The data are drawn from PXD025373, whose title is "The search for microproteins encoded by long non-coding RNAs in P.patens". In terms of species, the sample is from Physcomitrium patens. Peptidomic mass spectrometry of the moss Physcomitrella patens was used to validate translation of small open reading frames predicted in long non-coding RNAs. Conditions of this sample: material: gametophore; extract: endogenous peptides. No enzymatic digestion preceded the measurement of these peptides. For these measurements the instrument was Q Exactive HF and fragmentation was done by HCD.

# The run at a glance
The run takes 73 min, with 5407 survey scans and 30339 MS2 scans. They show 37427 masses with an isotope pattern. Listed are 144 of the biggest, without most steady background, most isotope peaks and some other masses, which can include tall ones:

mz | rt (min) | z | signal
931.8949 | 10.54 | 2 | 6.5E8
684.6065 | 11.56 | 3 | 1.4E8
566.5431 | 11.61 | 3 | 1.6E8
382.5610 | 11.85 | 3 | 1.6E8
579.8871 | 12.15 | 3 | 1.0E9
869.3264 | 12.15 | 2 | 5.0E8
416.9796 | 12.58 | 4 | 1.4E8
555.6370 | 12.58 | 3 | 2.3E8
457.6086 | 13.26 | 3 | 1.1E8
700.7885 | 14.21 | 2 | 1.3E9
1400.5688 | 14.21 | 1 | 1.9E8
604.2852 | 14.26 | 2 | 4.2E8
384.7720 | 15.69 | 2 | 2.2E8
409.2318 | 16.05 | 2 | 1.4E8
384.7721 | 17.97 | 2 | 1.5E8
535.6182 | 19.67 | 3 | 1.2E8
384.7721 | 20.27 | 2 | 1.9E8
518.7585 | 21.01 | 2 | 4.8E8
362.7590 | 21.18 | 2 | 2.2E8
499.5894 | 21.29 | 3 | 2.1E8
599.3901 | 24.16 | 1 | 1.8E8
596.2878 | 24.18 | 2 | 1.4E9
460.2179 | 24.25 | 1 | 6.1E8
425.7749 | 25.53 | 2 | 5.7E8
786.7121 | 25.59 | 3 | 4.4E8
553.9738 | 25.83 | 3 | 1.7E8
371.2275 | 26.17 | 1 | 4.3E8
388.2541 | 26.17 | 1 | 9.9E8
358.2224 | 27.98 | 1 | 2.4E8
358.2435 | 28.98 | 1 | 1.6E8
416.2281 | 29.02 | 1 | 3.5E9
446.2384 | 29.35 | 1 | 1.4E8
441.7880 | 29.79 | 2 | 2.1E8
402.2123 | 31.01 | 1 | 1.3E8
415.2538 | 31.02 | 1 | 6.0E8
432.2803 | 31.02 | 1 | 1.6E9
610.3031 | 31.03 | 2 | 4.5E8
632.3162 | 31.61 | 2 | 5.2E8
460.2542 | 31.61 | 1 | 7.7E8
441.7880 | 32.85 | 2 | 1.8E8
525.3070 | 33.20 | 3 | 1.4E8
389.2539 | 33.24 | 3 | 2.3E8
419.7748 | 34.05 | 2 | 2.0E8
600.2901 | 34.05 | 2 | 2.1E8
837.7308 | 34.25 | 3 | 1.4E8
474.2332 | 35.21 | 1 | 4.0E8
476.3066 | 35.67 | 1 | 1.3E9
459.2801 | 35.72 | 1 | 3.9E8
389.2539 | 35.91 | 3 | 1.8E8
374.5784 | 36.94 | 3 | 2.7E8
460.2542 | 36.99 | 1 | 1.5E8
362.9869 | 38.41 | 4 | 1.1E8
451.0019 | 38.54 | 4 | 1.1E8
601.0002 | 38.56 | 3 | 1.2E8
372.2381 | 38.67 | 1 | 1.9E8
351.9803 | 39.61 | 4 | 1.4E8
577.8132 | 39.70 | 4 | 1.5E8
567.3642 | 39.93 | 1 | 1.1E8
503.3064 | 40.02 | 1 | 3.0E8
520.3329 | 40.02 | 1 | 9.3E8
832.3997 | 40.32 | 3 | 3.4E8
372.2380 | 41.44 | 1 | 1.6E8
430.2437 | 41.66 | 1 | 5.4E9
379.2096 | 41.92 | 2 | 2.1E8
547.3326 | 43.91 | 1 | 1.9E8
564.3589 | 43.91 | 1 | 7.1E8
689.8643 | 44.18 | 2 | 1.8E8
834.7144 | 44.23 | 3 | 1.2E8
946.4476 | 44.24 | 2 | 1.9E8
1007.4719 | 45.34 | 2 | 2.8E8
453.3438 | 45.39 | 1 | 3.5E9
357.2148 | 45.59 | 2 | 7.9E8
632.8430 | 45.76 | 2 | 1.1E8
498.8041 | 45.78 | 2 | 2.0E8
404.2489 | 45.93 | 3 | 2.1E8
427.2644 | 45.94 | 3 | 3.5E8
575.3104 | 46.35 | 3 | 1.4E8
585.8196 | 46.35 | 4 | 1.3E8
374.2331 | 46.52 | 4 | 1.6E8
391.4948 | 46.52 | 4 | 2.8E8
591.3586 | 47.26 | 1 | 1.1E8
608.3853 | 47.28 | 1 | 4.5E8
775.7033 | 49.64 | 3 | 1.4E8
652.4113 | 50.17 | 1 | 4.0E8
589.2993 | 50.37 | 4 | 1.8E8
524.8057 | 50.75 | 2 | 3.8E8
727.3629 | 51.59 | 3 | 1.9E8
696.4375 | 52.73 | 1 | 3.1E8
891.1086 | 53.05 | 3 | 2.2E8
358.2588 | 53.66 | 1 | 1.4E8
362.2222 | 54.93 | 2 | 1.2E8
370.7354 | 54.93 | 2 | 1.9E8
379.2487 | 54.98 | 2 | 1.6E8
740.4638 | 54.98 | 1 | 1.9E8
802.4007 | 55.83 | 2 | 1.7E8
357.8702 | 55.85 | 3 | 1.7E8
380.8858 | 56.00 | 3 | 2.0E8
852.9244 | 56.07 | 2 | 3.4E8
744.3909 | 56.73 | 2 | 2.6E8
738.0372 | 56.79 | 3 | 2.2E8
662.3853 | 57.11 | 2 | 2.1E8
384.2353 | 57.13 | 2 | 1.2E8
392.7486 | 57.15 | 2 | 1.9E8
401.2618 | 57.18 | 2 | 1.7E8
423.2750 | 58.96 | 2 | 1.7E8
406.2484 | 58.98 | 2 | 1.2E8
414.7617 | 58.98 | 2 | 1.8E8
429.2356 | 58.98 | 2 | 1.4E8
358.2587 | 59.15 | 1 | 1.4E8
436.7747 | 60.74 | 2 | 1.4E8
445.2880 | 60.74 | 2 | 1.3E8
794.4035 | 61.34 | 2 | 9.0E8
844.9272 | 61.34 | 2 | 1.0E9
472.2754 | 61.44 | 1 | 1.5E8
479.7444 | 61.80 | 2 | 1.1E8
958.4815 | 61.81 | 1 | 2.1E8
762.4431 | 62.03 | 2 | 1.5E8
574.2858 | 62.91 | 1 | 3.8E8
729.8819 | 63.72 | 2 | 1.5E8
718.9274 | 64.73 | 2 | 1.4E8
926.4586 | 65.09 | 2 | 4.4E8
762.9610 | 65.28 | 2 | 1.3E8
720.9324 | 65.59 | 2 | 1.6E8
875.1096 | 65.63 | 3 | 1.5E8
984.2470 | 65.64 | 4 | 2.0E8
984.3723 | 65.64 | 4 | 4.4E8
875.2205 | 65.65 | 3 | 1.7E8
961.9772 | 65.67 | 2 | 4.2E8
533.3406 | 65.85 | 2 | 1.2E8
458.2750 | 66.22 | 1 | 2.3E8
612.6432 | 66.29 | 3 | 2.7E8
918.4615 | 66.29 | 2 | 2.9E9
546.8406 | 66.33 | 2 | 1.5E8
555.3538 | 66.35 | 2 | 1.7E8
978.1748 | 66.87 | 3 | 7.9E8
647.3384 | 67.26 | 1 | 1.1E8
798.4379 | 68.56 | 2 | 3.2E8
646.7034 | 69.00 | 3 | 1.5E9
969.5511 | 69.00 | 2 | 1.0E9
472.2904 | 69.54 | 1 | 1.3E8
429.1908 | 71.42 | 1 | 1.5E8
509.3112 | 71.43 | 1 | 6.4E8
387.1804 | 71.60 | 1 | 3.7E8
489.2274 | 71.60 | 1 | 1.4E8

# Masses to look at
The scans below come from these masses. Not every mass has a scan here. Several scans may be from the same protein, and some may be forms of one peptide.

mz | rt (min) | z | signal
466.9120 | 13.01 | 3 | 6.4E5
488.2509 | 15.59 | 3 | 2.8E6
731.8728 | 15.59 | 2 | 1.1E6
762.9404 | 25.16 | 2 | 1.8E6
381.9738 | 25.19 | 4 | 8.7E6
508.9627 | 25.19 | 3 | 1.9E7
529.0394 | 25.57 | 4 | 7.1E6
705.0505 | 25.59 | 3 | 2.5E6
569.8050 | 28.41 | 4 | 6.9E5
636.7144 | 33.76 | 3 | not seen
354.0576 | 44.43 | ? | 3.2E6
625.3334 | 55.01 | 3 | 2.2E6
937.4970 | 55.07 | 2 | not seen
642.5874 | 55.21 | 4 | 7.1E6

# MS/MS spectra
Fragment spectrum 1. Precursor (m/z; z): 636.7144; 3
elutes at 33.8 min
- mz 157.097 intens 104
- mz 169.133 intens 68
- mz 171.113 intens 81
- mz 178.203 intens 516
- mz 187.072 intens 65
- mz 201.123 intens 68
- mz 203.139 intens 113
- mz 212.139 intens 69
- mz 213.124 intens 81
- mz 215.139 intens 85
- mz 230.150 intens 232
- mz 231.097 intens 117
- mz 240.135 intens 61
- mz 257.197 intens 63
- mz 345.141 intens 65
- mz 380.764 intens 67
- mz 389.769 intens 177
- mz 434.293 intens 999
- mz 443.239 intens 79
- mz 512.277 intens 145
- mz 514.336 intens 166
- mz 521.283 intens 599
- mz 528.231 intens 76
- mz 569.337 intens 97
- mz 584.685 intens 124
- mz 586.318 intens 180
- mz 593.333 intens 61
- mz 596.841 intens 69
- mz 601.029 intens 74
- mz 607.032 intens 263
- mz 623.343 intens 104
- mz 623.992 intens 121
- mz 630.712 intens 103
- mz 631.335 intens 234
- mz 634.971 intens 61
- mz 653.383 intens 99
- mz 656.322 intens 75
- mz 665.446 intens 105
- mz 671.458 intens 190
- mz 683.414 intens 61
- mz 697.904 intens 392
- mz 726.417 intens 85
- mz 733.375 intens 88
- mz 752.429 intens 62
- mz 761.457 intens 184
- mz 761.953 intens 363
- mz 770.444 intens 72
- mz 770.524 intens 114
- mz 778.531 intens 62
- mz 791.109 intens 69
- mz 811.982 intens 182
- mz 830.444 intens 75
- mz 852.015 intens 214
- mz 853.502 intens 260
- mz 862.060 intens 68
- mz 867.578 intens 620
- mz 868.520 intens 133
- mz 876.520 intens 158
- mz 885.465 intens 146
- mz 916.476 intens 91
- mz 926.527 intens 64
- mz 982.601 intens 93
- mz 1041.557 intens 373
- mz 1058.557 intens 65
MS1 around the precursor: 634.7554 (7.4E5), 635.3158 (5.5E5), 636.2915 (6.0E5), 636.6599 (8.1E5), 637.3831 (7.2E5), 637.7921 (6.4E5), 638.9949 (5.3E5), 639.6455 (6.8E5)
Possible identities: {"GVTKKPDLSDPVLRAKLA": 0.99}
Peaks accounted for: b2 = 157.097 | int VT = 201.123 | y2 = 203.139 | a3 = 230.150 | b3-H2O = 240.135 | int KK = 257.197 | y8²⁺ = 434.293 | b10-H2O²⁺ = 512.277 | b5 = 514.336 | b10²⁺ = 521.283 | int PDLSD = 528.231 | y16³⁺ = 584.685 | prec-H2O³⁺ = 630.712 | int PVLRAK = 665.446 | y6 = 671.458 | y13²⁺ = 697.904 | b7 = 726.417 | y14²⁺ = 761.953 | y7 = 770.524 | b16²⁺ = 853.502 | y8 = 867.578 | y16²⁺ = 876.520 | b9 = 926.527 | y9 = 982.601 | b10 = 1041.557

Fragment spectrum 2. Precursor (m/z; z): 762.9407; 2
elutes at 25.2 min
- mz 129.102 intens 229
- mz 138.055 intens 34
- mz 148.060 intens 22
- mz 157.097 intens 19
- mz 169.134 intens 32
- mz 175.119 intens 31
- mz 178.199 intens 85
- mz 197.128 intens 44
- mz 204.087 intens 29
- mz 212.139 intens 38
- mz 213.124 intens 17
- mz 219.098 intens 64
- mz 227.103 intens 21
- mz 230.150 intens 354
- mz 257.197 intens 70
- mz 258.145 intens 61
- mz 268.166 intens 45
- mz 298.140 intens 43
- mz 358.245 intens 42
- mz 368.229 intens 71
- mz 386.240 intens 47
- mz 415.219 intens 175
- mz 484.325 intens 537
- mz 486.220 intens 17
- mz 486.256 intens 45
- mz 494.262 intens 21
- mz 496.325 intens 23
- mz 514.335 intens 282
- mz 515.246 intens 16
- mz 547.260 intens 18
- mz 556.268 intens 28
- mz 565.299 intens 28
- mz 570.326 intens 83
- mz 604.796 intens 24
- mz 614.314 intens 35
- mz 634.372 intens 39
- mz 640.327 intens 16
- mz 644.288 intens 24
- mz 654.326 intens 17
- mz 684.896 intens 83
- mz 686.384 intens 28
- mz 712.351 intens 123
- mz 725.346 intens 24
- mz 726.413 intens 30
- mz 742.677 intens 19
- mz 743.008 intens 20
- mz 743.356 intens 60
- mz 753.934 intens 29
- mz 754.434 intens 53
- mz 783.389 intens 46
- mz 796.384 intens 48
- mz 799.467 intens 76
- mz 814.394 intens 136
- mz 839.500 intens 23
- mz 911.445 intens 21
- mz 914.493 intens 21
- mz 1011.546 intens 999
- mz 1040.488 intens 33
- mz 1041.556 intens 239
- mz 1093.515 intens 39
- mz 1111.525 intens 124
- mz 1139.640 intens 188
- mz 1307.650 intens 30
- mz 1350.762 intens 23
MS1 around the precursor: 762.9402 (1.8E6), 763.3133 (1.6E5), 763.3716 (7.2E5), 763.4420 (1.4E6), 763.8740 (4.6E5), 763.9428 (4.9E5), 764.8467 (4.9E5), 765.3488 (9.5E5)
Compared with scan 1, the neutral mass is about 383.25 Da lighter. The peaks in common include that scan's b2, b5, b7 and b10. Shifted by that mass, divided by the ion's charge: that scan's y8 to 484.325 (y4 here), y14²⁺ to 570.326 (y10²⁺ here), y16²⁺ to 684.896 (y12²⁺ here).
Possible identities: {"GVTKKPDLSDPVLR": 0.99}
Peaks accounted for: a2 = 129.102 | b2 = 157.097 | int PV-CO = 169.134 | y1 = 175.119 | int PV = 197.128 | a3 = 230.150 | int KK = 257.197 | b3 = 258.145 | a4 = 358.245 | b4-H2O = 368.229 | b4 = 386.240 | y4 = 484.325 | b5-H2O = 496.325 | b5 = 514.335 | y10²⁺ = 570.326 | y11²⁺ = 634.372 | y12²⁺ = 684.896 | y6 = 686.384 | b7 = 726.413 | prec-H2O²⁺ = 753.934 | prec-NH3²⁺ = 754.434 | y7 = 799.467 | b8 = 839.500 | y8 = 914.493 | y9 = 1011.546 | b10 = 1041.556 | y10 = 1139.640 | b13 = 1350.762
Another precursor seems to contribute: EAKDAEVAPEAPVAE (2+), giving y1 = 148.060 | y2 = 219.098 | y4 = 415.219 | y5 = 486.256 | b5 = 515.246 | b6 = 644.288 | y7 = 712.351 | b7 = 743.356 | y8 = 783.389 | b8 = 814.394 | b9 = 911.445 | b10 = 1040.488 | b11 = 1111.525 | b13 = 1307.650

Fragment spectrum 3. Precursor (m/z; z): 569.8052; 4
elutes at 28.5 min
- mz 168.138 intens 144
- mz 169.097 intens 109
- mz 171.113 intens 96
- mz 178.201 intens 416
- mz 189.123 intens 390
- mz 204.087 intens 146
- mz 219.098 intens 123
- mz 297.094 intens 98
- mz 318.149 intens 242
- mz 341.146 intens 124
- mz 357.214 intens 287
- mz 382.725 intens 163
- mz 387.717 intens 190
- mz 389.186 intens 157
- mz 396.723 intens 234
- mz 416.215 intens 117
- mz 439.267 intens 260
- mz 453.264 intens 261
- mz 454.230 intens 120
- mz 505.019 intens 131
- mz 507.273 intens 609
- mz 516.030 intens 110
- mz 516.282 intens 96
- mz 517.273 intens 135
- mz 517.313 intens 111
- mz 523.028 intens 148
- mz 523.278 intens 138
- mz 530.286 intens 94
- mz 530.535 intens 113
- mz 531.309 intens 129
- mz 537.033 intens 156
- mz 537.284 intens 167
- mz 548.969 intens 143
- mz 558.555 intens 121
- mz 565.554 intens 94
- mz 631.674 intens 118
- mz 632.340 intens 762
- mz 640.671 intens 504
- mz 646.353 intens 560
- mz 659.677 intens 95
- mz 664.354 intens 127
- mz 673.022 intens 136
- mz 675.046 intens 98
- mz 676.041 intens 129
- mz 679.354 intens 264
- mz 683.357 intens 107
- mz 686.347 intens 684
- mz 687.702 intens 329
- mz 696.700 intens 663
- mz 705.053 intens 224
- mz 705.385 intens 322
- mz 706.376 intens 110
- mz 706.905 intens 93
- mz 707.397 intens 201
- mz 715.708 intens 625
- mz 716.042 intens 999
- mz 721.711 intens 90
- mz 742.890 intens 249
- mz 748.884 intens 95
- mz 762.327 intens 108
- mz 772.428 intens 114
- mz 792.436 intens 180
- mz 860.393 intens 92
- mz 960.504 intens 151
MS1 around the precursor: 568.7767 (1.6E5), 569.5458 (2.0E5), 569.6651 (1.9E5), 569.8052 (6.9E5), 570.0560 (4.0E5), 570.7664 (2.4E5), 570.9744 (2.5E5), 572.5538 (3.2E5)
Possible identities: {"YSSRGKLIGVSDERKDGAPAGL": 0.99}
Peaks accounted for: int AP = 169.097 | y2-H2O = 171.113 | y2 = 189.123 | int DGAP = 341.146 | y4 = 357.214 | b7-H2O²⁺ = 387.717 | b7²⁺ = 396.723 | b8²⁺ = 453.264 | y10²⁺ = 507.273 | b10²⁺ = 531.309 | prec-NH3⁴⁺ = 565.554 | b12²⁺ = 632.340 | b18³⁺ = 640.671 | b19³⁺ = 673.022 | y20³⁺ = 676.041 | b6 = 679.354 | y14²⁺ = 686.347 | b20³⁺ = 696.700 | y21³⁺ = 705.053 | y21³⁺ iso1 = 705.385 | b21³⁺ = 715.708 | b21³⁺ iso1 = 716.042 | y15²⁺ = 742.890 | b7 = 792.436 | b18²⁺ = 960.504

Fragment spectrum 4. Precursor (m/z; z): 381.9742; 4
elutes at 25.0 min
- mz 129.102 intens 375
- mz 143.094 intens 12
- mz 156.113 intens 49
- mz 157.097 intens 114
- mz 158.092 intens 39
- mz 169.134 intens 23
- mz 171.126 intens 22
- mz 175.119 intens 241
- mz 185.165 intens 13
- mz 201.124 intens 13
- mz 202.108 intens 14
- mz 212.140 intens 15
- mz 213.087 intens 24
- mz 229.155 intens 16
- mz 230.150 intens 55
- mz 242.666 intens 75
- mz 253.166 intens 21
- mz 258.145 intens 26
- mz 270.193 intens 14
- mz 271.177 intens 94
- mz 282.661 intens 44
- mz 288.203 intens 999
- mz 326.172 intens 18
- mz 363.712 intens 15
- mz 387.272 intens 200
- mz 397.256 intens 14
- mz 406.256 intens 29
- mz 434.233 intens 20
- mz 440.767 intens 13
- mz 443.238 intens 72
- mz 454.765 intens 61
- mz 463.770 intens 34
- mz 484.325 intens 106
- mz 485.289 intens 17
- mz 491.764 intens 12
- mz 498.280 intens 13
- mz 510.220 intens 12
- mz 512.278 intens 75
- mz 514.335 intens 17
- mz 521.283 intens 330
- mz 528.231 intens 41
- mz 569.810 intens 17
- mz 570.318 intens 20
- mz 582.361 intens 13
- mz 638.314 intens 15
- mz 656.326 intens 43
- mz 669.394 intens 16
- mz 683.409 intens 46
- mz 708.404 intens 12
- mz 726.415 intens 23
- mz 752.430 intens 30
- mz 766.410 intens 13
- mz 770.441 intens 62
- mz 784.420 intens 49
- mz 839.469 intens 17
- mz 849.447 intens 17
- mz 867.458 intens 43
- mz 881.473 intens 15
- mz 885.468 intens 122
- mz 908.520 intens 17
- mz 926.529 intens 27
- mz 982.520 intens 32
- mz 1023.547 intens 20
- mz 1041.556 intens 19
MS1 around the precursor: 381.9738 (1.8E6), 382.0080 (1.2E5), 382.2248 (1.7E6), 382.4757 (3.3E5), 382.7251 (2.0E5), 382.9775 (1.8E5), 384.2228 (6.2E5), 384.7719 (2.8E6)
The same neutral mass as scan 2, at another charge and at about the same time. Recurring here: scan 2's b2, b3, b5, b7, b10, y1 and y4.
Possible identities: {"GVTKKPDLSDPVLR": 0.99}
Peaks accounted for: a2 = 129.102 | b2 = 157.097 | y1-NH3 = 158.092 | y1 = 175.119 | int VT = 201.124 | int PD = 213.087 | a3 = 230.150 | y4²⁺ = 242.666 | b3 = 258.145 | y2-H2O = 270.193 | y2-NH3 = 271.177 | y2 = 288.203 | int PDL = 326.172 | b7²⁺ = 363.712 | y3 = 387.272 | b9-H2O²⁺ = 454.765 | b9²⁺ = 463.770 | y4 = 484.325 | b10-H2O²⁺ = 512.278 | b5 = 514.335 | b10²⁺ = 521.283 | int PDLSD = 528.231 | b11²⁺ = 569.810 | b7-H2O = 708.404 | b7 = 726.415 | b9-H2O = 908.520 | b9 = 926.529 | b10-H2O = 1023.547 | b10 = 1041.556

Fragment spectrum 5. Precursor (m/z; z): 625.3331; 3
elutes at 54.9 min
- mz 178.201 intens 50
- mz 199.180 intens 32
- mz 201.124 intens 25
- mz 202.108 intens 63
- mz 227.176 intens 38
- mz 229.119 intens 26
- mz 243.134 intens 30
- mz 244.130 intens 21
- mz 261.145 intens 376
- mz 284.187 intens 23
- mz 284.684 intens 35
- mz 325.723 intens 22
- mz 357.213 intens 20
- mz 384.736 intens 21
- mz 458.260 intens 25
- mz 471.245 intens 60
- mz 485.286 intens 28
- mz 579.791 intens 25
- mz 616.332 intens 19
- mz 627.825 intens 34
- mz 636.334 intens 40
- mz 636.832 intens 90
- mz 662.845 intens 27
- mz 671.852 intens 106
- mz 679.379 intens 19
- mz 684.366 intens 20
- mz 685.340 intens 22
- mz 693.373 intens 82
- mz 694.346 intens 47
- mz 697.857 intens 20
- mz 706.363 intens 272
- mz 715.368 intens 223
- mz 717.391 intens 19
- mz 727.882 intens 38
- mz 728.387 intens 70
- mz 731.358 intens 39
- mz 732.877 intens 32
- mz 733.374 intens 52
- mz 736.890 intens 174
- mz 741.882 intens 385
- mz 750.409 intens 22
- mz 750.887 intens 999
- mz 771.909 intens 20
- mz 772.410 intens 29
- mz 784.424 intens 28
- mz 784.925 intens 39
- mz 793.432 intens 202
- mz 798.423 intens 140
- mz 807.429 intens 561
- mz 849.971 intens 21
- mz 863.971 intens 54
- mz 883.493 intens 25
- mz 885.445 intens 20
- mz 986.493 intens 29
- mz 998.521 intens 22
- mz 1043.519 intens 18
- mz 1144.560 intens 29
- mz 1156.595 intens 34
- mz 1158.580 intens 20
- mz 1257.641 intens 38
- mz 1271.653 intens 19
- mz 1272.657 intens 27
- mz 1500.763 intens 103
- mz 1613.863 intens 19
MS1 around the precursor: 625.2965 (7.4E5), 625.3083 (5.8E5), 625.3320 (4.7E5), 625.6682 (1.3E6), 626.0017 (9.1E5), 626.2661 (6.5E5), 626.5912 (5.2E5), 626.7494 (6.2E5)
Possible identities: {"IDKTGTDVRGDLASALLE": 0.99}
Peaks accounted for: int LL-CO = 199.180 | a2 = 201.124 | int LL = 227.176 | b2 = 229.119 | y2-H2O = 243.134 | int DK = 244.130 | y2 = 261.145 | b3 = 357.213 | b4 = 458.260 | b11²⁺ = 579.791 | b6 = 616.332 | b12-NH3²⁺ = 627.825 | b12²⁺ = 636.334 | b13-H2O²⁺ = 662.845 | b13²⁺ = 671.852 | b14-H2O²⁺ = 706.363 | b14²⁺ = 715.368 | b7 = 731.358 | b15-H2O²⁺ = 741.882 | b15²⁺ = 750.887 | b16-H2O²⁺ = 798.423 | b16²⁺ = 807.429 | b17²⁺ = 863.971 | b11 = 1158.580 | b12 = 1271.653 | b12 iso1 = 1272.657 | b15 = 1500.763 | b16 = 1613.863

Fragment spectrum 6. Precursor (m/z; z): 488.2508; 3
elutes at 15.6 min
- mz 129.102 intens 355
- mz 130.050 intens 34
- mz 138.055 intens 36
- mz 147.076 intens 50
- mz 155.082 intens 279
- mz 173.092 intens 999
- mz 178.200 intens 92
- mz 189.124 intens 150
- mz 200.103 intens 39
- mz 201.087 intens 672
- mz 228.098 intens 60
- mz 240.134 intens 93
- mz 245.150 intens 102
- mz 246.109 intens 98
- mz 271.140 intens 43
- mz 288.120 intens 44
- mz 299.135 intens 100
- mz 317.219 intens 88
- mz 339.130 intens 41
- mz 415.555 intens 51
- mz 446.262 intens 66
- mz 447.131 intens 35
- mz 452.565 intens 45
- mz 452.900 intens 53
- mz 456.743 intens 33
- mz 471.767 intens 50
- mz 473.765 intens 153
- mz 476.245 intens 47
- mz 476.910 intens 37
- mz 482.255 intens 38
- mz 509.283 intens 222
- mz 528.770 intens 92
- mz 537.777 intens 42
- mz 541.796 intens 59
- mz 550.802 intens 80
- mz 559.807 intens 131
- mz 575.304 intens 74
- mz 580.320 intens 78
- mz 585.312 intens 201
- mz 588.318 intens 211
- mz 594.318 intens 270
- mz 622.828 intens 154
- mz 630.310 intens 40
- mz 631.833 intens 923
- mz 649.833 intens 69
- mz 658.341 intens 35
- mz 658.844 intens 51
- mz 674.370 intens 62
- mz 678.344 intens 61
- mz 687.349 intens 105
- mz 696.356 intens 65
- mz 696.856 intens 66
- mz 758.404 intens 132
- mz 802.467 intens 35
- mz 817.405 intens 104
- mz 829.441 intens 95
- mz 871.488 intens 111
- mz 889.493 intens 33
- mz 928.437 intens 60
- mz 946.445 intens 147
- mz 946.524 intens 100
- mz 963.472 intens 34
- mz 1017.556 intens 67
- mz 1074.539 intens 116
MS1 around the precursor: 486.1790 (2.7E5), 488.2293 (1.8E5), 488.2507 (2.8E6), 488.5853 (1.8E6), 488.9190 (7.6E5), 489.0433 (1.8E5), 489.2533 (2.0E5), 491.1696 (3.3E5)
Possible identities: {"AESGTAGSKVEEKLG": 0.99}
Peaks accounted for: a2 = 173.092 | y2 = 189.124 | b2 = 201.087 | int SGT-H2O = 228.098 | int SGT = 246.109 | b3 = 288.120 | y3 = 317.219 | y4 = 446.262 | y9²⁺ = 473.765 | y10²⁺ = 509.283 | y11-H2O²⁺ = 550.802 | y11²⁺ = 559.807 | y5 = 575.304 | y12²⁺ = 588.318 | y13-H2O²⁺ = 622.828 | y13²⁺ = 631.833 | y6 = 674.370 | y14-H2O²⁺ = 687.349 | y14²⁺ = 696.356 | y14²⁺ iso1 = 696.856 | y7 = 802.467 | y8-H2O = 871.488 | y8 = 889.493 | y9 = 946.524 | y10 = 1017.556

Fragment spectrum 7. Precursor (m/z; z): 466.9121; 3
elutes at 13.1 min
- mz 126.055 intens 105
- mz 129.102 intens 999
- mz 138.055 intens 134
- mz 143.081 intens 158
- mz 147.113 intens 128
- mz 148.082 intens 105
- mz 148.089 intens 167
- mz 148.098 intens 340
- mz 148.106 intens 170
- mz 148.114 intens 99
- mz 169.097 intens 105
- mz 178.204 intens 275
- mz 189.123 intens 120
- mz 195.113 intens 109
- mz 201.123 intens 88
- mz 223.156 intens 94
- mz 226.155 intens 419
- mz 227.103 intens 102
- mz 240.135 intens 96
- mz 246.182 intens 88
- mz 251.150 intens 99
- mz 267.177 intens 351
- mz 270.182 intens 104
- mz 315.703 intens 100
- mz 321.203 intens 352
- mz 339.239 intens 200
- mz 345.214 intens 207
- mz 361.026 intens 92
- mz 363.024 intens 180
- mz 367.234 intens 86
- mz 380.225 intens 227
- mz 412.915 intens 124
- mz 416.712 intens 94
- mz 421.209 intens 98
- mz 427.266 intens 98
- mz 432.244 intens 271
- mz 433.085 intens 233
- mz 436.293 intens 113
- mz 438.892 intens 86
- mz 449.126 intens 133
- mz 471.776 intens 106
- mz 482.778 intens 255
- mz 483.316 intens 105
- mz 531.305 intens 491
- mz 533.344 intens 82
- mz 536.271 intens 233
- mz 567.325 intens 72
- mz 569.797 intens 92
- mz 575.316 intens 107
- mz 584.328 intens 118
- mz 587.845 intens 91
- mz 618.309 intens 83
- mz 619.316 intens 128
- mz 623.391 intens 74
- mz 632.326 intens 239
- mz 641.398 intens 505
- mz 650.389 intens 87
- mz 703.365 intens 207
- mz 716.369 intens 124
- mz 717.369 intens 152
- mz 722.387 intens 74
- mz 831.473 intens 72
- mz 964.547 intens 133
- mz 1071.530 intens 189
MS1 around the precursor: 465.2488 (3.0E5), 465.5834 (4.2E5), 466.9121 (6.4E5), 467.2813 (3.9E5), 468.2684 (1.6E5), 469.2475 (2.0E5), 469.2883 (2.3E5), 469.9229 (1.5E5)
Possible identities: {"AAGKPAAEAGDDVVK": 0.90}
Peaks accounted for: y1-H2O = 129.102 | b2 = 143.081 | y1 = 147.113 | b6-NH3²⁺ = 240.135 | y2 = 246.182 | y8²⁺ = 416.712 | y11²⁺ = 536.271 | b7 = 567.325 | b14-NH3²⁺ = 618.309 | y6 = 632.326 | y7 = 703.365 | y11 = 1071.530

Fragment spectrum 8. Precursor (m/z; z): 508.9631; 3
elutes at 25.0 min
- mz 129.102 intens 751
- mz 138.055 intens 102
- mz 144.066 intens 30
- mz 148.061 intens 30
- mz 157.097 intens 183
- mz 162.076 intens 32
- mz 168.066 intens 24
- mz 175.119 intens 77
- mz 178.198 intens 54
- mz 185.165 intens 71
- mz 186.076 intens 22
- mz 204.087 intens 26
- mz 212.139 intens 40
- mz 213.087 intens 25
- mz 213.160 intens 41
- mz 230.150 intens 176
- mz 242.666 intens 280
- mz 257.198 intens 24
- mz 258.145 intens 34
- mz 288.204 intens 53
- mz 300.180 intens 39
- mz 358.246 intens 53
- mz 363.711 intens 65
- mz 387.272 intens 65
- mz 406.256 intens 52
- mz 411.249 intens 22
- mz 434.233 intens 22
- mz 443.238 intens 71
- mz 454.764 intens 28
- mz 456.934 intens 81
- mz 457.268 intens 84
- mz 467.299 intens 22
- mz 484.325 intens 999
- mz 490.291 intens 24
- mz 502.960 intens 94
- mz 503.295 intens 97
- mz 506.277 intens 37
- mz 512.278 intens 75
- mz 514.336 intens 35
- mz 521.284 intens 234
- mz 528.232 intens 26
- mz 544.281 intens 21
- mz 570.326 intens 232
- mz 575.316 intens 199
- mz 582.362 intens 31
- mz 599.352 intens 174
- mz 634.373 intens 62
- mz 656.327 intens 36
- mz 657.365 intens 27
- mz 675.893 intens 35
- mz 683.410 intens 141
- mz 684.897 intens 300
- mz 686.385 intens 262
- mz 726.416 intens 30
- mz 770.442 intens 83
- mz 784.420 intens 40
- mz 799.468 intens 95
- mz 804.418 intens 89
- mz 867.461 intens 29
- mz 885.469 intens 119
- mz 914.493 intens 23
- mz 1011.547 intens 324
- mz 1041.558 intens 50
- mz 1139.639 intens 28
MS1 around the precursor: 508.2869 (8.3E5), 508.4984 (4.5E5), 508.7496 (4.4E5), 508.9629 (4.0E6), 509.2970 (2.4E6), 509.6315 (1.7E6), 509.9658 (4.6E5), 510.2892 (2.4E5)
The same neutral mass as scan 4, at another charge and at about the same time. Recurring here: that scan's b7²⁺, b10, b10²⁺, y1, y2, y3, y4 and y4²⁺.
Possible identities: {"GVTKKPDLSDPVLR": 0.99}
Peaks accounted for: a2 = 129.102 | b2 = 157.097 | y1 = 175.119 | int VL-CO = 185.165 | int PD = 213.087 | int VL = 213.160 | a3 = 230.150 | y4²⁺ = 242.666 | int KK = 257.198 | b3 = 258.145 | y2 = 288.204 | y5²⁺ = 300.180 | int TKK = 358.246 | b7²⁺ = 363.711 | y3 = 387.272 | b8-H2O²⁺ = 411.249 | b9-H2O²⁺ = 454.764 | y12³⁺ = 456.934 | y12³⁺ iso1 = 457.268 | y4-NH3 = 467.299 | y4 = 484.325 | prec-H2O³⁺ = 502.960 | prec-H2O³⁺ iso1 = 503.295 | y9²⁺ = 506.277 | b10-H2O²⁺ = 512.278 | b5 = 514.336 | b10²⁺ = 521.284 | int PDLSD = 528.232 | y10²⁺ = 570.326 | y5 = 599.352 | y11²⁺ = 634.373 | b13²⁺ = 675.893 | y12²⁺ = 684.897 | y6 = 686.385 | b7 = 726.416 | y7 = 799.468 | y8 = 914.493 | y9 = 1011.547 | b10 = 1041.558 | y10 = 1139.639

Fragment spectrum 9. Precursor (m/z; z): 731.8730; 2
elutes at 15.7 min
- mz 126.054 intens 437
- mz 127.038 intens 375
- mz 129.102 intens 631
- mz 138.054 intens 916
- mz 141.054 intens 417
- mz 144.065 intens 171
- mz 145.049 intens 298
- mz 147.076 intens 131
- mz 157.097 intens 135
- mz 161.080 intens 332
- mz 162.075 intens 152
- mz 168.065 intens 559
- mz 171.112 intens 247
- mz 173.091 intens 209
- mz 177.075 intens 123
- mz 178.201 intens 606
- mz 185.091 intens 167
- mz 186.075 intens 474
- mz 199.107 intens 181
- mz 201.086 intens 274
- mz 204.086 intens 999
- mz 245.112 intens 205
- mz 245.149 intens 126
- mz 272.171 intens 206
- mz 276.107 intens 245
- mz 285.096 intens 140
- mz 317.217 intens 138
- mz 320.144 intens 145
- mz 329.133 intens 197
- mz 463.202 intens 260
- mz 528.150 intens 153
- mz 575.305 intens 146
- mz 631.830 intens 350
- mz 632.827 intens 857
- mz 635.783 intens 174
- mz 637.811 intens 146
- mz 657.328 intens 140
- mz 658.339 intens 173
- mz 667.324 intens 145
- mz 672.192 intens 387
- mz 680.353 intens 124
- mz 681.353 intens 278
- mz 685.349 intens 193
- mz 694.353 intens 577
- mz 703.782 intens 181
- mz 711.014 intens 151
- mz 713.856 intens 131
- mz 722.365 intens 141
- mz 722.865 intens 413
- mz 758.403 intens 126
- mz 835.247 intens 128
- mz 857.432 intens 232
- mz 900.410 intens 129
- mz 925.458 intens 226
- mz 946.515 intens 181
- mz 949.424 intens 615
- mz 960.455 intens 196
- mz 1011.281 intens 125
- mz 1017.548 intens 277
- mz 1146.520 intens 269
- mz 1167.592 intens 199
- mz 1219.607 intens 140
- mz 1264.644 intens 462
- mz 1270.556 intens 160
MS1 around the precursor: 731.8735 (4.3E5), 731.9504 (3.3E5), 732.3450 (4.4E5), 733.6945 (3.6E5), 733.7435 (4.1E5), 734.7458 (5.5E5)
Same neutral mass as scan 6, in a different charge state and at about the same time. Recurring here: scan 6's b2, y3, y5, y9, y10 and y13²⁺.
Possible identities: {"AESGTAGSKVEEKLG": 0.99}
Peaks accounted for: y2-H2O = 171.112 | a2 = 173.091 | b2 = 201.086 | y3 = 317.217 | y5 = 575.305 | y13²⁺ = 631.830 | b13²⁺ = 637.811 | b14-H2O²⁺ = 685.349 | b14²⁺ = 694.353 | prec-H2O²⁺ = 722.865 | y9 = 946.515 | y10 = 1017.548 | b12 = 1146.520

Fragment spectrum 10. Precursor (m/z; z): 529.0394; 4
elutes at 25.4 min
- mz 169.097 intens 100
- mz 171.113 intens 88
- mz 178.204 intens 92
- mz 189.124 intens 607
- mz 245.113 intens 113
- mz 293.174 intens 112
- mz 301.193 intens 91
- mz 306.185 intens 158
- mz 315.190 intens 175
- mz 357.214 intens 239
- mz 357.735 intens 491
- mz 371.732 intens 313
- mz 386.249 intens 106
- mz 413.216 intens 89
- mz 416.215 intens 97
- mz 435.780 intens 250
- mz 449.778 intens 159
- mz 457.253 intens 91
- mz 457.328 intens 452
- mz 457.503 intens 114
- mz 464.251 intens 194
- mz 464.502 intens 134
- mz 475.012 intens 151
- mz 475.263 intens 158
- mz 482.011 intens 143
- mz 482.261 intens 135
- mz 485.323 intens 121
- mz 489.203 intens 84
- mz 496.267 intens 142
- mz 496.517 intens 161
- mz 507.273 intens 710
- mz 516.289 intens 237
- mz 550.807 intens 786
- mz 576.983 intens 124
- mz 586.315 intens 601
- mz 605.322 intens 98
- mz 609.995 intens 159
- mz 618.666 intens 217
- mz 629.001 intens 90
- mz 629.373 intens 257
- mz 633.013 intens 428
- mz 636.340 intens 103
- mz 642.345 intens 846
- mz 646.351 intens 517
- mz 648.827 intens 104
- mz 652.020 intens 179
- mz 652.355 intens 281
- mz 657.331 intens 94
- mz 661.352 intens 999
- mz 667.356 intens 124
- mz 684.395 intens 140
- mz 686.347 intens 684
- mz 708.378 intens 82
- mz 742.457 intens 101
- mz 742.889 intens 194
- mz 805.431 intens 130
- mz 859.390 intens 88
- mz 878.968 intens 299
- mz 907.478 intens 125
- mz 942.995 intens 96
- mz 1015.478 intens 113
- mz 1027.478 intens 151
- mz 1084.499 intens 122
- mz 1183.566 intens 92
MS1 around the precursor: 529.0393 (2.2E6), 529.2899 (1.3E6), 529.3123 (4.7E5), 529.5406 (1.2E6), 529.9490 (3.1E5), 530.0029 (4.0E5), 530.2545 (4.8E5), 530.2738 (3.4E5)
Compared with scan 3, the neutral mass is about 163.06 Da lighter. Recurring here: scan 3's y2, y4, y10²⁺, y14²⁺ and y15²⁺. Moved by the same mass, divided by the ion's charge: scan 3's b6 to 516.289 (b5 here), b7 to 629.373 (b6 here), b7²⁺ to 315.190 (b6²⁺ here), b8²⁺ to 371.732 (b7²⁺ here), b10²⁺ to 449.778 (b9²⁺ here).
Possible identities: {"SSRGKLIGVSDERKDGAPAGL": 0.90}
Peaks accounted for: int AP = 169.097 | y2-H2O = 171.113 | y2 = 189.124 | b6-H2O²⁺ = 306.185 | b6²⁺ = 315.190 | y4 = 357.214 | b7²⁺ = 371.732 | b9²⁺ = 449.778 | int RKDG = 457.253 | y10²⁺ = 507.273 | b5 = 516.289 | b11²⁺ = 550.807 | b17³⁺ = 586.315 | b18³⁺ = 618.666 | b6 = 629.373 | b19³⁺ = 642.345 | y13-H2O²⁺ = 648.827 | b20³⁺ = 661.352 | y14²⁺ = 686.347 | b7 = 742.457 | y15²⁺ = 742.889 | b17²⁺ = 878.968

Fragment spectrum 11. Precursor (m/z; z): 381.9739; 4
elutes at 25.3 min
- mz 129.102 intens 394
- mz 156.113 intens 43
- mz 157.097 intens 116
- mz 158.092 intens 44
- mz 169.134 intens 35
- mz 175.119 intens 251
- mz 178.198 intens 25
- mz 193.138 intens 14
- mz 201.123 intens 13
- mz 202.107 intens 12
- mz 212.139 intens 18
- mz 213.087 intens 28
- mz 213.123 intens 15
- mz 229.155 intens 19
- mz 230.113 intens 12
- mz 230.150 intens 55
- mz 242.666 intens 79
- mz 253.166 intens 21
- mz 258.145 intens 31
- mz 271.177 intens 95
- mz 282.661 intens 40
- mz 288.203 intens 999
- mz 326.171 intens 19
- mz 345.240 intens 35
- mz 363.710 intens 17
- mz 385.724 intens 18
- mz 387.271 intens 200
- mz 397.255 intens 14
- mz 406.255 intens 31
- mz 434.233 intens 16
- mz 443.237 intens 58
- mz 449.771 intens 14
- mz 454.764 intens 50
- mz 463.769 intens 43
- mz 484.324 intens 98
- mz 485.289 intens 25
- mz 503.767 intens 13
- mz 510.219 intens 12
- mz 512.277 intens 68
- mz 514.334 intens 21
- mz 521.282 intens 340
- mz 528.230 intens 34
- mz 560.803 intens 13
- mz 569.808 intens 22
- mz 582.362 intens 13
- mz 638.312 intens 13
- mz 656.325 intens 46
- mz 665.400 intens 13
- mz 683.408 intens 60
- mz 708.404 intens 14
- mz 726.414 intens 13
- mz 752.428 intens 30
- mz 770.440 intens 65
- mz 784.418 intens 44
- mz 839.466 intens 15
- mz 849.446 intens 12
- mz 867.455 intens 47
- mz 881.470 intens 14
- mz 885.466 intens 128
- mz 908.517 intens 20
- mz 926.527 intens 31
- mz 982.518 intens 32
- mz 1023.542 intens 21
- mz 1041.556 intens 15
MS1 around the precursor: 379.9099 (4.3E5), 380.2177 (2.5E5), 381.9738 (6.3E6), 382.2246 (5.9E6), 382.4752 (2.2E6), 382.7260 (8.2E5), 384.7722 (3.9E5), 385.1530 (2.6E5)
Same neutral mass as scan 2, in a different charge state and at about the same time. The peaks in common include scan 2's b2, b3, b5, b7, b10, y1 and y4.
Possible identities: {"GVTKKPDLSDPVLR": 0.99}
Peaks accounted for: a2 = 129.102 | b2 = 157.097 | y1-NH3 = 158.092 | y1 = 175.119 | int VT = 201.123 | int PD = 213.087 | a3 = 230.150 | y4²⁺ = 242.666 | b3 = 258.145 | y2-NH3 = 271.177 | y2 = 288.203 | int PDL = 326.171 | b7²⁺ = 363.710 | y3 = 387.271 | b9-H2O²⁺ = 454.764 | b9²⁺ = 463.769 | y4 = 484.324 | b10-H2O²⁺ = 512.277 | b5 = 514.334 | b10²⁺ = 521.282 | int PDLSD = 528.230 | b11-H2O²⁺ = 560.803 | b11²⁺ = 569.808 | b7-H2O = 708.404 | b7 = 726.414 | b9-H2O = 908.517 | b9 = 926.527 | b10-H2O = 1023.542 | b10 = 1041.556

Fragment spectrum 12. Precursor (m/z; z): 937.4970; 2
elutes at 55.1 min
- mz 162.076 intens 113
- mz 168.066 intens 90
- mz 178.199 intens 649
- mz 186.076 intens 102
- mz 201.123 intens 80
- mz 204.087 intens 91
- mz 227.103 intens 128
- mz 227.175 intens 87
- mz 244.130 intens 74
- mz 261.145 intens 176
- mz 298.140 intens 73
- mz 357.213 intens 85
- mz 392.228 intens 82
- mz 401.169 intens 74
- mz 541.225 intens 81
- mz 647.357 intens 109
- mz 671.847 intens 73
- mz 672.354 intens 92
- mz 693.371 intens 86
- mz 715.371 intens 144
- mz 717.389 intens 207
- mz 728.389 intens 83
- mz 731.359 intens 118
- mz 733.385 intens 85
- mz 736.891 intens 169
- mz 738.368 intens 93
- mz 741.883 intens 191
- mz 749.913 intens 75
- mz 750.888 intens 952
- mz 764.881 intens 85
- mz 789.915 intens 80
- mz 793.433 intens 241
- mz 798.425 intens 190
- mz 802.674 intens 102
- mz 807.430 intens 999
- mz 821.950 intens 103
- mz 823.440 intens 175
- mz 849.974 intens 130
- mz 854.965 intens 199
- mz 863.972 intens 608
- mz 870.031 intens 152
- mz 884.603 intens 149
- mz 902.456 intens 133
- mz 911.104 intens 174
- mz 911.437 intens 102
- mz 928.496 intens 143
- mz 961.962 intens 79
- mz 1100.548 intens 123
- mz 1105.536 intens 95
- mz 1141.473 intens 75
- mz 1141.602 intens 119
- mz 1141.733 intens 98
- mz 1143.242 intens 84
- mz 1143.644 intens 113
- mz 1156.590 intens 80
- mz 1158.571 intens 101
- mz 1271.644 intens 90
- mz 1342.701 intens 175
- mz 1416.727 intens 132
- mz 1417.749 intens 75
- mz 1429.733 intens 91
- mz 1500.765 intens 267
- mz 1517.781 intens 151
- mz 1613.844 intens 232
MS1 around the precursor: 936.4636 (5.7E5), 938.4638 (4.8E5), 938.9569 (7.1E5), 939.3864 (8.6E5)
Same neutral mass as scan 5, in a different charge state and at about the same time. Recurring here: scan 5's b13²⁺, b14²⁺, b15, b15²⁺, b16, b16²⁺, b17²⁺ and y2.
Possible identities: {"IDKTGTDVRGDLASALLE": 0.99}
Peaks accounted for: a2 = 201.123 | int LL = 227.175 | int DK = 244.130 | y2 = 261.145 | b3 = 357.213 | b13²⁺ = 671.847 | b13²⁺ iso1 = 672.354 | b14²⁺ = 715.371 | b7 = 731.359 | b15-H2O²⁺ = 741.883 | b15²⁺ = 750.888 | b16-H2O²⁺ = 798.425 | b16²⁺ = 807.430 | y16²⁺ = 823.440 | b17-H2O²⁺ = 854.965 | b17²⁺ = 863.972 | prec-H2O²⁺ = 928.496 | y11 = 1143.644 | b11 = 1158.571 | b12 = 1271.644 | b13 = 1342.701 | y14 = 1416.727 | b14 = 1429.733 | b15 = 1500.765 | y15 = 1517.781 | b16 = 1613.844

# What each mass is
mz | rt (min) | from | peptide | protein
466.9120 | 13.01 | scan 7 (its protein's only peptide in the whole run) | AAGKPAAEAGDDVVK | Uncharacterized protein (A9RRT3) (rests on one peptide)
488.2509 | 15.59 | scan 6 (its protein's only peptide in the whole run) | AESGTAGSKVEEKLG | (S)-ureidoglycine aminohydrolase cupin domain-containing protein (A0A2K1K1S9) (rests on one peptide)
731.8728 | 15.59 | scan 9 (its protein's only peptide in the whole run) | AESGTAGSKVEEKLG | (S)-ureidoglycine aminohydrolase cupin domain-containing protein (A0A2K1K1S9) (rests on one peptide)
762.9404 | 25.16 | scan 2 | GVTKKPDLSDPVLR | petD
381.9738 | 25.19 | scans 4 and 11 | GVTKKPDLSDPVLR | petD
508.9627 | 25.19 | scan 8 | GVTKKPDLSDPVLR | petD
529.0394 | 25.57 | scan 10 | SSRGKLIGVSDERKDGAPAGL | Glutathione hydrolase (A0A2K1KL95)
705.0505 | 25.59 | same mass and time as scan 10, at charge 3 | SSRGKLIGVSDERKDGAPAGL | Glutathione hydrolase (A0A2K1KL95)
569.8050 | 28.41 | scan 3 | YSSRGKLIGVSDERKDGAPAGL | Glutathione hydrolase (A0A2K1KL95)
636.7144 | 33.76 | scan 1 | GVTKKPDLSDPVLRAKLA | petD
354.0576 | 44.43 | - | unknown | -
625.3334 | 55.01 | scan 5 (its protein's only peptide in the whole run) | IDKTGTDVRGDLASALLE | Lon proteolytic domain-containing protein (A0A2K1JYA8) (rests on one peptide)
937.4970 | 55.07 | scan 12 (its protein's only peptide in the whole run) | IDKTGTDVRGDLASALLE | Lon proteolytic domain-containing protein (A0A2K1JYA8) (rests on one peptide)
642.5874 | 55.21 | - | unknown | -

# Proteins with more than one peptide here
- Scans 1, 2, 4, 8 and 11: 2 peptides of Cytochrome b6-f complex subunit 4 (petD, Q6YXR5). These scans cover residues 2-19 of its 160 residues.
- Scans 3 and 10: 2 peptides of Glutathione hydrolase (LOC112282076, A0A2K1KL95). These scans cover residues 636-657 of its 657 residues.